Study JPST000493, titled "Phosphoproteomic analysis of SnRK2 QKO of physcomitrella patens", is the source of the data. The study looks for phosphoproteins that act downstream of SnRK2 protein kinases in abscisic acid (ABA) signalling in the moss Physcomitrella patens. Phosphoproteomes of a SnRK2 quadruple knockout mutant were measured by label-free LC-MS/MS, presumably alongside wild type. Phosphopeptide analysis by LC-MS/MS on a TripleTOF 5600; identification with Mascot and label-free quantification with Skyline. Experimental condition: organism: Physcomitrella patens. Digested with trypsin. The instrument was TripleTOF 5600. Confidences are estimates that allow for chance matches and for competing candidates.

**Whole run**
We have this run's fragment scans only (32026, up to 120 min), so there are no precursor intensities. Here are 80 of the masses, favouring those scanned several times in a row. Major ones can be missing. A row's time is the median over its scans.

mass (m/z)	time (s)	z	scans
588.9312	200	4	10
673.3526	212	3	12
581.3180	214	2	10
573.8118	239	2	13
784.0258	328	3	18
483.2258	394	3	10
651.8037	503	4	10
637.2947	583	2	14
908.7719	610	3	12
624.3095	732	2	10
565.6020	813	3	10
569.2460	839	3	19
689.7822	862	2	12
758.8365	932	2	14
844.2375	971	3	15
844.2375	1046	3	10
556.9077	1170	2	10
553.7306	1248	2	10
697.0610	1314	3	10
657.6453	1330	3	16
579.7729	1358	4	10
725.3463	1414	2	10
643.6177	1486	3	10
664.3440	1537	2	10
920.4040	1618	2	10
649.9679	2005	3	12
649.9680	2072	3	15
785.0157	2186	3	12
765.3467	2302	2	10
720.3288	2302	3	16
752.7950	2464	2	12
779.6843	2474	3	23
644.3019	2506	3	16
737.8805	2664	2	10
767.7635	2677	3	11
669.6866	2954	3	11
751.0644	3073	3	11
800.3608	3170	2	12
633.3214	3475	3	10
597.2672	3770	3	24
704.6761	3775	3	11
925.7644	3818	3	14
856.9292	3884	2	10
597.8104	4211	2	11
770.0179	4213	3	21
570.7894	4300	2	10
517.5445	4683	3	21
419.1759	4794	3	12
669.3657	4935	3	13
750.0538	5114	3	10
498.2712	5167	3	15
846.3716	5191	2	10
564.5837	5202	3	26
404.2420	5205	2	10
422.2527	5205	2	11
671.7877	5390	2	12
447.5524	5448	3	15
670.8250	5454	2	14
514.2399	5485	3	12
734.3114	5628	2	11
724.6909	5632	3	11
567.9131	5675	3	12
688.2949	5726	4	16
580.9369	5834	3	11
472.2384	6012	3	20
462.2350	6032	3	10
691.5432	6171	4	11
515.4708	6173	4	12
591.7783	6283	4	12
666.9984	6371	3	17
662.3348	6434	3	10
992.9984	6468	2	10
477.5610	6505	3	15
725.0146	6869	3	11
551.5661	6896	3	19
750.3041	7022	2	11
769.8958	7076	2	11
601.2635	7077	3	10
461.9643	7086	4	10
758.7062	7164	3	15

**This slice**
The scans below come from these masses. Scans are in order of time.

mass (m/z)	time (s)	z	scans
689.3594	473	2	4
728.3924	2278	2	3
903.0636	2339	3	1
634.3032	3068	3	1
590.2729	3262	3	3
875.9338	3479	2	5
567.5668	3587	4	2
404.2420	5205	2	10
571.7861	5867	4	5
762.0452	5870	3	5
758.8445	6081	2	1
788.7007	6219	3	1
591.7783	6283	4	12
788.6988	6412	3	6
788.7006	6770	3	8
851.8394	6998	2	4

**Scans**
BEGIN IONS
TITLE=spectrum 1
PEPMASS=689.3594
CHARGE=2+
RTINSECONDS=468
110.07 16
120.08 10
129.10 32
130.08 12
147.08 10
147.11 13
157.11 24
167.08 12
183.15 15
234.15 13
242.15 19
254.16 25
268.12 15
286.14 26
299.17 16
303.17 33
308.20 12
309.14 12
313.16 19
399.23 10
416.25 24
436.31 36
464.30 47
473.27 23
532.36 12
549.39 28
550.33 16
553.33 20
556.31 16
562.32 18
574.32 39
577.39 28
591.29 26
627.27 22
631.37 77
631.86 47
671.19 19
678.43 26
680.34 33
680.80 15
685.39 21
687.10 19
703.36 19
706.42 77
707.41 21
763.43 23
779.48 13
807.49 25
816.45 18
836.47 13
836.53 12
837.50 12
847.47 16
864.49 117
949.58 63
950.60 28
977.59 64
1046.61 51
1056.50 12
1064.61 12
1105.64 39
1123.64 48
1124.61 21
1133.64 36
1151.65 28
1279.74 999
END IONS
Putative peptide: RPPILETGLSS(ph)K
Match probability: 80%
Runners-up: RPPILETGLS(ph)SK (15%)
Positional isomers that this scan does not fully resolve.
Annotated peaks for the leading candidate: 864.49 b8; 706.42 b6; 977.59 b9; 949.58 a9; 1046.61 b10-H2O; 1123.64 y11-H3PO4; 464.30 b4; 574.32 y6-H3PO4; 1133.64 b11-H3PO4; 303.17 y3-H3PO4; 129.10 y1-H2O; 577.39 b5; 549.39 a5; 678.43 a6; 254.16 b2; 416.25 y4-H3PO4; 473.27 y5-H3PO4; 703.36 y7-H3PO4; 562.32 y11-H3PO4++; 816.45 y8-H3PO4; 550.33 int. PPILE; 847.47 b8-NH3; 147.11 y1; 130.08 y1-NH3; 308.20 int. PPI; 1064.61 b10

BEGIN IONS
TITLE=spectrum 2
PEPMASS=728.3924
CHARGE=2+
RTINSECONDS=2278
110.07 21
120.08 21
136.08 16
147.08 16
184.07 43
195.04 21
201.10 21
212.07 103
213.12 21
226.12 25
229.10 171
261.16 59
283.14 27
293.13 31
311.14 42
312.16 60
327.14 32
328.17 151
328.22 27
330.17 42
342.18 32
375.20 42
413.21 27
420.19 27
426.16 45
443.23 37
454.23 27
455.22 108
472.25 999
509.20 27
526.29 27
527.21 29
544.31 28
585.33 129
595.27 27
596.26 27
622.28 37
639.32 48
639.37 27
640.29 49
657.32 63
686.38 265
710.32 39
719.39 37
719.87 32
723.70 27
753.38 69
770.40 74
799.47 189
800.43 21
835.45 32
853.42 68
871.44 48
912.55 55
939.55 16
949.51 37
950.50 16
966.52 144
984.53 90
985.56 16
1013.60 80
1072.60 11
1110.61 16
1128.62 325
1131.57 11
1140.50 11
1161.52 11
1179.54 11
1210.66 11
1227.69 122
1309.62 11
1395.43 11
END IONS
Putative peptide: NNVDTLITIPNNK
Match probability: 99%
Annotated peaks: 472.25 y4; 1128.62 y10; 686.38 y6; 799.47 y7; 229.10 b2; 328.17 b3; 966.52 b9-H2O; 585.33 y5; 1227.69 y11; 455.22 y4-NH3; 212.07 b2-NH3; 984.53 b9; 1013.60 y9; 770.40 b7; 753.38 b7-NH3; 657.32 b6; 261.16 y2; 912.55 y8; 640.29 b6-NH3; 639.32 b6-H2O; 871.44 b8; 426.16 b4-NH3; 311.14 b3-NH3; 330.17 int. DTL; 375.20 y3; 719.39 precursor-H2O++; 719.87 precursor-NH3++; 527.21 b5-NH3; 328.22 int. TLI; 201.10 a2; 1110.61 y10-H2O; 1210.66 y11-NH3

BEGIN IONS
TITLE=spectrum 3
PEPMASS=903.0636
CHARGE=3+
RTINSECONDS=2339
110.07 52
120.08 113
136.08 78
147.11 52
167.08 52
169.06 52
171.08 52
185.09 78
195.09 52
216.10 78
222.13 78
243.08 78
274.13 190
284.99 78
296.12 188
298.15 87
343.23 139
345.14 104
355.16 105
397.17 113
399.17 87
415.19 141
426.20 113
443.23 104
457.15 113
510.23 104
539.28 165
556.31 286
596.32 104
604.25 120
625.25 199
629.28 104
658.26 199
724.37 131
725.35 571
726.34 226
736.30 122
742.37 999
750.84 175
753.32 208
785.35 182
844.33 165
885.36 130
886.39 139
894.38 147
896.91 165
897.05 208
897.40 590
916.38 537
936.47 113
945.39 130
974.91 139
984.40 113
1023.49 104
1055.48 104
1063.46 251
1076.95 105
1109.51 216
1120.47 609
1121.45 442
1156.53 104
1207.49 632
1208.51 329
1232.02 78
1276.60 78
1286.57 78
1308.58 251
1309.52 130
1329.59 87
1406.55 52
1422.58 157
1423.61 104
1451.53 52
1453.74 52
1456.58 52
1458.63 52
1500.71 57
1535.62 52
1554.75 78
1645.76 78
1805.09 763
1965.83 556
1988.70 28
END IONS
Putative peptide: LNSGALGEPSETENTSGFYQDS(ph)PVK
Match probability: 99%
Annotated peaks: 742.37 b8; 1207.49 y10; 1120.47 y9; 897.40 precursor-NH3+++; 725.35 b8-NH3; 1965.83 y17; 916.38 y7; 556.31 b6; 1063.46 y8; 1109.51 y10-H3PO4; 753.32 y6; 897.05 precursor-H2O+++; 625.25 y5; 539.28 b6-NH3; 1422.58 y12; 974.91 y17-NH3++; 724.37 b8-H2O; 736.30 y6-NH3; 604.25 y10++; 120.08 F immonium; 426.20 b5-NH3; 355.16 b4-NH3; 345.14 int. TEN; 443.23 b5; 510.23 y4; 596.32 b7-NH3; 1055.48 b11; 1156.53 b12; 136.08 Y immonium; 185.09 int. PS; 1232.02 y23-NH3++; 167.08 int. PS-H2O

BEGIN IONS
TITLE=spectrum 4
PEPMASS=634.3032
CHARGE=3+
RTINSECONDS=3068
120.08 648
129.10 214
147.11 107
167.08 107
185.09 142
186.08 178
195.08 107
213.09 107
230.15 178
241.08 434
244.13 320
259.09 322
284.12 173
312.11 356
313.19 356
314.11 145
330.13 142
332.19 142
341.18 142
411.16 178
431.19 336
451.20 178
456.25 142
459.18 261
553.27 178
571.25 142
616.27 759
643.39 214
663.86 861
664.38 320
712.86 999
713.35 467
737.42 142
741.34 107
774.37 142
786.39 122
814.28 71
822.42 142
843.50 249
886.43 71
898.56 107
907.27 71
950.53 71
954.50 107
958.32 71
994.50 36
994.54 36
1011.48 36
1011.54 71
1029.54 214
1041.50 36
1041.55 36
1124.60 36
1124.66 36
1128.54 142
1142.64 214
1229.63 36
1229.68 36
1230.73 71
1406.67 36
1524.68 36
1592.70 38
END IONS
Putative peptide: EEAFPSLGESLTTKPS(ph)K
Match probability: 98%
Annotated peaks: 712.86 y13++; 663.86 y13-H3PO4++; 120.08 F immonium; 241.08 b2-H2O; 312.11 b3-H2O; 313.19 y3-H3PO4; 259.09 b2; 459.18 b4-H2O; 843.50 y8-H3PO4; 643.39 y6-H3PO4; 1029.54 y10-H3PO4; 129.10 y1-H2O; 1142.64 y11-H3PO4; 411.16 y3; 314.11 y2; 185.09 int. PS; 330.13 b3; 774.37 b7; 786.39 y14++; 147.11 y1; 167.08 int. PS-H2O; 886.43 y16++; 1229.68 y12-H3PO4; 1406.67 y13-H2O

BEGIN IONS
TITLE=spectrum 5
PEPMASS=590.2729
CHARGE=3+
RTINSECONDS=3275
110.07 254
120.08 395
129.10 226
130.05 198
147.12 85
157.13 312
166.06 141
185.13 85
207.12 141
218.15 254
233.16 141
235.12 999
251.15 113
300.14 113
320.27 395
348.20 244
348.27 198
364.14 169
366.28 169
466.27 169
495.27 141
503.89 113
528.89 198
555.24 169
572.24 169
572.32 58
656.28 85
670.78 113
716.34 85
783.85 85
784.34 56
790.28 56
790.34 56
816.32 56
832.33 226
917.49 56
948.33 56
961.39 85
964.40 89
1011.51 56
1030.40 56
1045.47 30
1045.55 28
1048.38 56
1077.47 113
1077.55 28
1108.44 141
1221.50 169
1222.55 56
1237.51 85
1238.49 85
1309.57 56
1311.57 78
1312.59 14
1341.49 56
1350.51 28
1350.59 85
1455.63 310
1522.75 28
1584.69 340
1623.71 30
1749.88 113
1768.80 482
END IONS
Putative peptide: ALPHLFESC(gsh)TFAK
Match probability: 40%
Annotated peaks: 120.08 F immonium; 1584.69 y11; 110.07 H immonium; 218.15 y2; 129.10 y1-H2O; 466.27 y4; 1350.59 y9; 185.13 b2; 783.85 y11-H2O++; 961.39 y6; 1237.51 y8; 784.34 y11-NH3++

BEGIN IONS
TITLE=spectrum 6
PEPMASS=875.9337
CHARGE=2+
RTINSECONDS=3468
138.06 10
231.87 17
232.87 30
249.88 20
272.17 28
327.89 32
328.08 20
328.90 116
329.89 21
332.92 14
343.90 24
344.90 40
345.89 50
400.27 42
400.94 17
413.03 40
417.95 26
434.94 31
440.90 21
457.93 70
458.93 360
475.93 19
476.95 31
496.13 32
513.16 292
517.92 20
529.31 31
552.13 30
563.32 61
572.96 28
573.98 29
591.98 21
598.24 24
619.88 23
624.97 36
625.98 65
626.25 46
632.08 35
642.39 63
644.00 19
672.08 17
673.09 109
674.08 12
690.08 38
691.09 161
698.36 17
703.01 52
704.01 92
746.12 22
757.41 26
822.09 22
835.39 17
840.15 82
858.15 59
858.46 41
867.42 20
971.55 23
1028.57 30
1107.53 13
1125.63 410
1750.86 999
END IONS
Putative peptide: (pyro)-QGDNDLPGLTDIEKPR
Match probability: 99%
Annotated peaks: 1750.86 precursor; 1125.63 y10; 513.16 b5; 642.39 y5; 563.32 y10++; 626.25 b6; 400.27 y3; 858.46 y7; 496.13 b5-NH3; 529.31 y4; 1028.57 y9; 272.17 y2; 757.41 y6; 598.24 a6; 971.55 y8; 867.42 precursor-NH3++

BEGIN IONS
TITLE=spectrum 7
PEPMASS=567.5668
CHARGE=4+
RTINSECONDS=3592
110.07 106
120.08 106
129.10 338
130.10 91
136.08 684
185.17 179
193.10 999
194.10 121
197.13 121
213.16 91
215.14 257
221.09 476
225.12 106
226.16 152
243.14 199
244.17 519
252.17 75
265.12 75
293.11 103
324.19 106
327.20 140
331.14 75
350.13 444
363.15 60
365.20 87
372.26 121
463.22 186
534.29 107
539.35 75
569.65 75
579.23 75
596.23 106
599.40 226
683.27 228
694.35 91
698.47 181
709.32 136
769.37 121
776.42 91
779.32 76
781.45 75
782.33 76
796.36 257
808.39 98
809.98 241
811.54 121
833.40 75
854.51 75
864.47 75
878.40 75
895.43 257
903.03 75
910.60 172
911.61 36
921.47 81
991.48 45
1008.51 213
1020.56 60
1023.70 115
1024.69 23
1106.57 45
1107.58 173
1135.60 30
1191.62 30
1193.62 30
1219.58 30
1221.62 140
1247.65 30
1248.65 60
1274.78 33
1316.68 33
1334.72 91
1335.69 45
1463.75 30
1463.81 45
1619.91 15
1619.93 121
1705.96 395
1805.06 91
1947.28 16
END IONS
Putative peptide: GYELVSGGTENHLVLVNLKPK
Match probability: 99%
Annotated peaks: 193.10 a2; 136.08 Y immonium; 244.17 y2; 221.09 b2; 350.13 b3; 1705.96 y16; 129.10 y1-H2O; 809.98 y15++; 599.40 y5; 243.14 int. EL; 463.22 b4; 698.47 y6; 185.17 int. LV-CO; 910.60 y8; 226.16 y2-H2O; 327.20 int. LVN; 811.54 y7; 372.26 y3; 1023.70 y9; 225.12 int. EL-H2O; 110.07 H immonium; 293.11 int. YE; 213.16 int. LV; 1805.06 y17; 365.20 int. NHL; 265.12 int. YE-CO; 781.45 y14++; 903.03 y17++; 1274.78 y11

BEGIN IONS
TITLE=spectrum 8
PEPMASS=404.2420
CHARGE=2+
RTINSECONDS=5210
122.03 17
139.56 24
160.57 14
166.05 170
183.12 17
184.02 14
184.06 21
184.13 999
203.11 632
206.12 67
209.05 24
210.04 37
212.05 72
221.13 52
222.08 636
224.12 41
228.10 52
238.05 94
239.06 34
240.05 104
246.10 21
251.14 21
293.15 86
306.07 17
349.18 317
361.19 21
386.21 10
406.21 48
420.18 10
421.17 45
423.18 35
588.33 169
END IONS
Putative peptide: unassigned

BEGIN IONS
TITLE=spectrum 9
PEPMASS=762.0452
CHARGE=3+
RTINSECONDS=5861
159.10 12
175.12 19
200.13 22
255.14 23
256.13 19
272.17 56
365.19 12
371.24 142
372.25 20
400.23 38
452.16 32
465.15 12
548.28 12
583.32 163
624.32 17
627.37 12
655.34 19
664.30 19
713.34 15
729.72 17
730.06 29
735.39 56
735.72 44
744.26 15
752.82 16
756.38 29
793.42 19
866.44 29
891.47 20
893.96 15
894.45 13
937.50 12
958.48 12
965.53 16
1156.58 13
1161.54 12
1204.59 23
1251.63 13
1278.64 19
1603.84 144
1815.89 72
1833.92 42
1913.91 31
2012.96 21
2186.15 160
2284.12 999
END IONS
Putative peptide: VGSRPGTPGGVSSRPQT(ph)PDVPR
Match probability: 85%
Annotated peaks: 2284.12 precursor; 583.32 y5; 1603.84 b17-H3PO4; 371.24 y3; 1815.89 b19-H3PO4; 272.17 y2; 400.23 b4; 1913.91 b19; 756.38 precursor-NH3+++; 866.44 b10; 255.14 y2-NH3; 2012.96 b20; 891.47 y8-H3PO4; 655.34 b7; 175.12 y1; 1278.64 b14-NH3; 965.53 b11; 893.96 y18-H3PO4++

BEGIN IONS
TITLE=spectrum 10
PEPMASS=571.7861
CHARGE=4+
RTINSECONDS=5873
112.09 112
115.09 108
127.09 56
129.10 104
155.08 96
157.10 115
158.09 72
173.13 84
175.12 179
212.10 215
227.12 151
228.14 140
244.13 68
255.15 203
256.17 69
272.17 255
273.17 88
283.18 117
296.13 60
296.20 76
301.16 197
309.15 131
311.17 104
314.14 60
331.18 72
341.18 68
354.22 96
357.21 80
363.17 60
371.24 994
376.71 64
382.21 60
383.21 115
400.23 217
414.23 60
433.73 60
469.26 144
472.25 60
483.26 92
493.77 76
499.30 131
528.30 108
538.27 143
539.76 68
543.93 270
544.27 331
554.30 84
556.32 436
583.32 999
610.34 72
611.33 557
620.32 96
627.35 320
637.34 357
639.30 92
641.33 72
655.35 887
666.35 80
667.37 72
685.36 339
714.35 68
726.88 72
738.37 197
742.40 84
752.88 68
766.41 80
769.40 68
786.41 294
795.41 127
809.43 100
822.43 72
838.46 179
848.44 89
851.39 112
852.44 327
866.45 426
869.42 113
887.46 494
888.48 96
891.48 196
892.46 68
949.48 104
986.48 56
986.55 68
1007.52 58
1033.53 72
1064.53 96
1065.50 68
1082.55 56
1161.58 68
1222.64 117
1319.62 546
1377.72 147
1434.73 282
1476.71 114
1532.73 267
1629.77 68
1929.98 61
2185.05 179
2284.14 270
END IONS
Same neutral mass as scan 9, at another charge and at about the same time. Recurring here: scan 9's b4, b7, b10, y1, y2, y3 and y5.
Putative peptide: VGSRPGTPGGVSSRPQT(ph)PDVPR
Match probability: 80%
Runners-up: VGSRPGTPGGVSS(ph)RPQTPDVPR (15%)
Positional isomers that this scan does not fully resolve.
Annotated peaks for the leading candidate: 583.32 y5; 371.24 y3; 655.35 b7; 611.33 y11-H3PO4++; 1319.62 y11; 866.45 b10; 637.34 b7-H2O; 627.35 a7; 1434.73 y14-H3PO4; 543.93 y15+++; 1532.73 y14; 272.17 y2; 400.23 b4; 212.10 int. PGG; 255.15 y2-NH3; 301.16 int. GSR; 891.48 y8-H3PO4; 175.12 y1; 838.46 a10; 2185.05 y21; 1377.72 y13-H3PO4; 157.10 b2; 383.21 b4-NH3; 851.39 b17++; 311.17 int. PGGV; 129.10 a2; 809.43 b9; 1064.53 y20++; 155.08 int. PG; 354.22 y3-NH3; 483.26 b11++; 848.44 b10-H2O; 554.30 b6; 766.41 y15-H3PO4++; 666.35 y6-H3PO4; 158.09 y1-NH3; 244.13 b3; 1629.77 y15; 376.71 b8++; 382.21 b4-H2O; 433.73 b10++

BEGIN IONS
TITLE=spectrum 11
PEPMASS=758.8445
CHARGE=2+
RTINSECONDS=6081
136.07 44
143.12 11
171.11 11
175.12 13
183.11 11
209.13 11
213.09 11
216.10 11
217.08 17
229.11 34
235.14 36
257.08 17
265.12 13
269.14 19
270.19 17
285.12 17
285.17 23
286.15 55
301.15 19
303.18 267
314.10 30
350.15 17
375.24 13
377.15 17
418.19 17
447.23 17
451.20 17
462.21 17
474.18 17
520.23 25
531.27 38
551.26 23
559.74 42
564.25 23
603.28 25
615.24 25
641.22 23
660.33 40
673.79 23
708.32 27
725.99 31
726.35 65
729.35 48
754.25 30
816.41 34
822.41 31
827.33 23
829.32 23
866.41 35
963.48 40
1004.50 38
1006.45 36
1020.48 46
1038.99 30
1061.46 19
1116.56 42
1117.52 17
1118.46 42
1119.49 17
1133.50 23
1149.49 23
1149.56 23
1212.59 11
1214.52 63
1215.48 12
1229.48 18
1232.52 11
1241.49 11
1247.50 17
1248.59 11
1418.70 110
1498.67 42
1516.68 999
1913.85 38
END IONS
Putative peptide: GLVEGPHS(ph)EIDQR
Match probability: 99%
Annotated peaks: 1516.68 precursor; 303.18 y2; 1214.52 b11; 286.15 y2-NH3; 729.35 y6-H3PO4; 1020.48 y9-H3PO4; 559.74 y9++; 1118.46 y9; 660.33 y5; 963.48 y8-H3PO4; 866.41 y7-H3PO4; 615.24 y10-H2O++; 673.79 y11++; 827.33 y6; 1061.46 y8; 1229.48 y10-H2O; 270.19 b3; 474.18 y7-NH3++; 1247.50 y10; 175.12 y1; 143.12 a2; 171.11 b2; 1248.59 y11-H3PO4

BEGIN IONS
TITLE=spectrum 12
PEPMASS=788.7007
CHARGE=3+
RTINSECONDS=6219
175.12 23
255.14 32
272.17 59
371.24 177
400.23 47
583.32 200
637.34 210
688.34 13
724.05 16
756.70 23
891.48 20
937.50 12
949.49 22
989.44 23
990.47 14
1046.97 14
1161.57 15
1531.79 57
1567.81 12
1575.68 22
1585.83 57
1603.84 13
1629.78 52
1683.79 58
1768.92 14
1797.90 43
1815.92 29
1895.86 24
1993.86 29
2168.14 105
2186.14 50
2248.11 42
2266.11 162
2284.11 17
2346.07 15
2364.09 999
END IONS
Against scan 9, the neutral mass is about 79.97 Da heavier. The peaks in common include that scan's b4, y1, y2, y3 and y5. Shifted by that mass: that scan's b19 to 1993.86.
Putative peptide: VGSRPGT(ph)PGGVSSRPQT(ph)PDVPR
Match probability: 80%
Runners-up: VGS(ph)RPGTPGGVSSRPQT(ph)PDVPR (5%)
Positional isomers that this scan does not fully resolve.
Annotated peaks for the leading candidate: 2364.09 precursor; 637.34 b7-H3PO4; 583.32 y5; 371.24 y3; 272.17 y2; 1683.79 b17-H3PO4; 1531.79 y15-H3PO4; 1629.78 y15; 400.23 b4; 255.14 y2-NH3; 1993.86 b19; 1895.86 b19-H3PO4; 989.44 y8; 175.12 y1; 891.48 y8-H3PO4; 1046.97 b20++

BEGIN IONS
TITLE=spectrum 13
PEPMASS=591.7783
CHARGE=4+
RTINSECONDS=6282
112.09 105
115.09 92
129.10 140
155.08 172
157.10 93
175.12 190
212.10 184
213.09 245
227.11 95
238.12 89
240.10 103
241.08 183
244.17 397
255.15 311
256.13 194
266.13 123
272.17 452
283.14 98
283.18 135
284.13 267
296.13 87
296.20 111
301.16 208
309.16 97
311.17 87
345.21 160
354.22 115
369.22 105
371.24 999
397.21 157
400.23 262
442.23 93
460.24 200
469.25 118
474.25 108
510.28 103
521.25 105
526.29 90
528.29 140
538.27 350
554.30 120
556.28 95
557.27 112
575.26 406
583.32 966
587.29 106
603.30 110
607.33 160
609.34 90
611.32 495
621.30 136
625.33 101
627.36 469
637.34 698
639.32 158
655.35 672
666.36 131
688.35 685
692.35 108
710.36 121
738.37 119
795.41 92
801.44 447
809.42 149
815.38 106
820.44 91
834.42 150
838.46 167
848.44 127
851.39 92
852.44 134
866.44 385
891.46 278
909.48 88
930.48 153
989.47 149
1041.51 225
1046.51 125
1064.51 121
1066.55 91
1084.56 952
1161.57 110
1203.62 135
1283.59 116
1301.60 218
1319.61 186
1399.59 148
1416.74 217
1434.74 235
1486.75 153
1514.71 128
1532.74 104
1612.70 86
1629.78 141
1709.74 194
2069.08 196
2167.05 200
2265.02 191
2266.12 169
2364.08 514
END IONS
Putative peptide: VGSRPGTPGGVS(ph)S(ph)RPQTPDVPR
Match probability: 40%
Runners-up: VGSRPGTPGGVS(ph)SRPQT(ph)PDVPR (15%); VGSRPGTPGGVSS(ph)RPQT(ph)PDVPR (15%); VGSRPGT(ph)PGGVSSRPQT(ph)PDVPR (15%)
Positional isomers that this scan does not fully resolve.
Annotated peaks for the leading candidate: 371.24 y3; 583.32 y5; 637.34 b7-H2O; 655.35 b7; 2364.08 precursor; 627.36 a7; 272.17 y2; 866.44 b10; 255.15 y2-NH3; 891.46 y8-H2O; 400.23 b4; 1301.60 y11-H3PO4; 301.16 int. GSR; 2167.05 y21-H3PO4; 256.13 int. PGT; 1709.74 y15; 2265.02 y21; 175.12 y1; 212.10 int. PGG; 838.46 a10; 809.42 b9; 1399.59 y11; 129.10 a2; 666.36 y6-H2O; 1514.71 y14-H3PO4; 848.44 b10-H2O; 1046.51 b21-H3PO4++; 554.30 b6; 354.22 y3-NH3; 112.09 R-NH3 immonium; 157.10 b2; 795.41 y7-NH3; 238.12 int. PGT-H2O; 909.48 y8; 311.17 int. PGGV; 1612.70 y14

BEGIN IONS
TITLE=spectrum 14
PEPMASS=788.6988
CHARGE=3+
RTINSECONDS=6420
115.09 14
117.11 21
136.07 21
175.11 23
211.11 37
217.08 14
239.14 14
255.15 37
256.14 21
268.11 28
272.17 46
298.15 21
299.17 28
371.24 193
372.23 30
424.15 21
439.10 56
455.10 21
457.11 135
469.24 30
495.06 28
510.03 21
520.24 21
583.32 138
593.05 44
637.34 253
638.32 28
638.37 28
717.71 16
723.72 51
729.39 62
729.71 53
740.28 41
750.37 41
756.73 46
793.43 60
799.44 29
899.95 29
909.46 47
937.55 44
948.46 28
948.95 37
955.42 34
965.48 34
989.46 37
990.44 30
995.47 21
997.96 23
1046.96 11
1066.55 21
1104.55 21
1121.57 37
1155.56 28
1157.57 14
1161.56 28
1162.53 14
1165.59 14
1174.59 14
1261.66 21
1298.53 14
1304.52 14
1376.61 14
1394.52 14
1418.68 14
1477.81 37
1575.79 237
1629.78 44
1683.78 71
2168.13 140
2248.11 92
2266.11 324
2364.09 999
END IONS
Against scan 9, this peptide measures about 79.96 Da heavier. Recurring here: that scan's y2, y3 and y5.
Putative peptide: VGSRPGT(ph)PGGVSSRPQT(ph)PDVPR
Match probability: 50%
Runners-up: VGS(ph)RPGTPGGVSSRPQT(ph)PDVPR (35%)
Positional isomers that this scan does not fully resolve.
Annotated peaks for the leading candidate: 2364.09 precursor; 637.34 b7-H3PO4; 371.24 y3; 583.32 y5; 1683.78 b17-H3PO4; 272.17 y2; 1629.78 y15; 1121.57 b13-H3PO4; 469.24 y4-NH3; 1418.68 y12; 1046.96 b20++

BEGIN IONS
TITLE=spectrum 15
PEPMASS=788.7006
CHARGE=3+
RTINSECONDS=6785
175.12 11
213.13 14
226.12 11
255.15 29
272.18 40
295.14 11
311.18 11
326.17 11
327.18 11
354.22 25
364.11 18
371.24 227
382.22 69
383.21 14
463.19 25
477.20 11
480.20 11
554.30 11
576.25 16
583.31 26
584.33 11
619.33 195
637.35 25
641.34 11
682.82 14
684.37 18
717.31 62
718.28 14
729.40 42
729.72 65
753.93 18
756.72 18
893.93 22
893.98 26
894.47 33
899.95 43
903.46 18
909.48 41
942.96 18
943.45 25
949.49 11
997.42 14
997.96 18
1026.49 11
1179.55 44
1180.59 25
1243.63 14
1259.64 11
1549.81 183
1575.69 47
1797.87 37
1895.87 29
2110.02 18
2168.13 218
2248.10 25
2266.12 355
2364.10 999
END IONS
Putative peptide: VGS(ph)RPGT(ph)PGGVSSRPQTPDVPR
Match probability: 35%
Runners-up: VGS(ph)RPGTPGGVSS(ph)RPQTPDVPR (30%); VGS(ph)RPGTPGGVS(ph)SRPQTPDVPR (25%)
Positional isomers that this scan does not fully resolve.
Annotated peaks for the leading candidate: 2364.10 precursor; 371.24 y3; 1549.81 y15; 382.22 b4-H3PO4; 717.31 b7-H3PO4; 909.48 y8; 272.18 y2; 255.15 y2-NH3; 1895.87 b19-H3PO4; 684.37 y6; 942.96 y18++; 997.96 b20-H3PO4++; 2110.02 y20-H3PO4; 997.42 b19++; 175.12 y1; 311.18 int. RPG; 480.20 b4

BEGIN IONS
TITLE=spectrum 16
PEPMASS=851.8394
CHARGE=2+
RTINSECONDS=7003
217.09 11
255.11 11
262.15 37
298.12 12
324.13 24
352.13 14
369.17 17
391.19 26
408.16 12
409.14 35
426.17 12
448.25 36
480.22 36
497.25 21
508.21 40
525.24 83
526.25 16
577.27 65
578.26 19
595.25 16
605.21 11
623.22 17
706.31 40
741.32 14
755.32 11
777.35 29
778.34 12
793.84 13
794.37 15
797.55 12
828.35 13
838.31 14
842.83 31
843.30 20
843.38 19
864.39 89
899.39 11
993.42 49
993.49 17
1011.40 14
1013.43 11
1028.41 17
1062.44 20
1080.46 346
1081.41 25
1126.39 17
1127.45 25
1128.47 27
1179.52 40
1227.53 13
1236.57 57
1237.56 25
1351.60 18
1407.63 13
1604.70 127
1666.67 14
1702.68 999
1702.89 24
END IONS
Putative peptide: AGS(ph)GNGVSESAEWESR
Match probability: 99%
Annotated peaks: 1080.46 y9; 864.39 y7; 525.24 b7-H3PO4; 577.27 y4; 1236.57 y11; 993.42 y8; 706.31 y5; 1179.52 y10; 262.15 y2; 842.83 precursor-H2O++; 777.35 y6; 391.19 y3; 1062.44 y9-H2O; 623.22 b7; 1028.41 b12-H3PO4; 1126.39 b12; 741.32 b9-H3PO4; 828.35 b10-H3PO4; 1407.63 y13; 426.17 b6-H3PO4; 255.11 b4-H3PO4; 605.21 b7-H2O; 899.39 b11-H3PO4

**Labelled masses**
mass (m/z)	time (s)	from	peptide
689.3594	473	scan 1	RPPILETGLSS(ph)K (site uncertain)
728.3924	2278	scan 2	NNVDTLITIPNNK
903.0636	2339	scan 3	LNSGALGEPSETENTSGFYQDS(ph)PVK
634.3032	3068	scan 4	EEAFPSLGESLTTKPS(ph)K
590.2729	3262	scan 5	ALPHLFESC(gsh)TFAK (only a guess)
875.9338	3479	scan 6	(pyro)-QGDNDLPGLTDIEKPR
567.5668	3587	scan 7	GYELVSGGTENHLVLVNLKPK
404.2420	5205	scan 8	unlabelled
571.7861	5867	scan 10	VGSRPGTPGGVSSRPQT(ph)PDVPR (site uncertain)
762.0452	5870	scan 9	VGSRPGTPGGVSSRPQT(ph)PDVPR
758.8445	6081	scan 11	GLVEGPHS(ph)EIDQR
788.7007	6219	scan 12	VGSRPGT(ph)PGGVSSRPQT(ph)PDVPR (site uncertain)
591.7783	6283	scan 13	VGSRPGTPGGVS(ph)S(ph)RPQTPDVPR (site uncertain)
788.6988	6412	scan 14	VGSRPGT(ph)PGGVSSRPQT(ph)PDVPR (site uncertain)
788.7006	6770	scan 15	VGS(ph)RPGT(ph)PGGVSSRPQTPDVPR (site uncertain)
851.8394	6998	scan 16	AGS(ph)GNGVSESAEWESR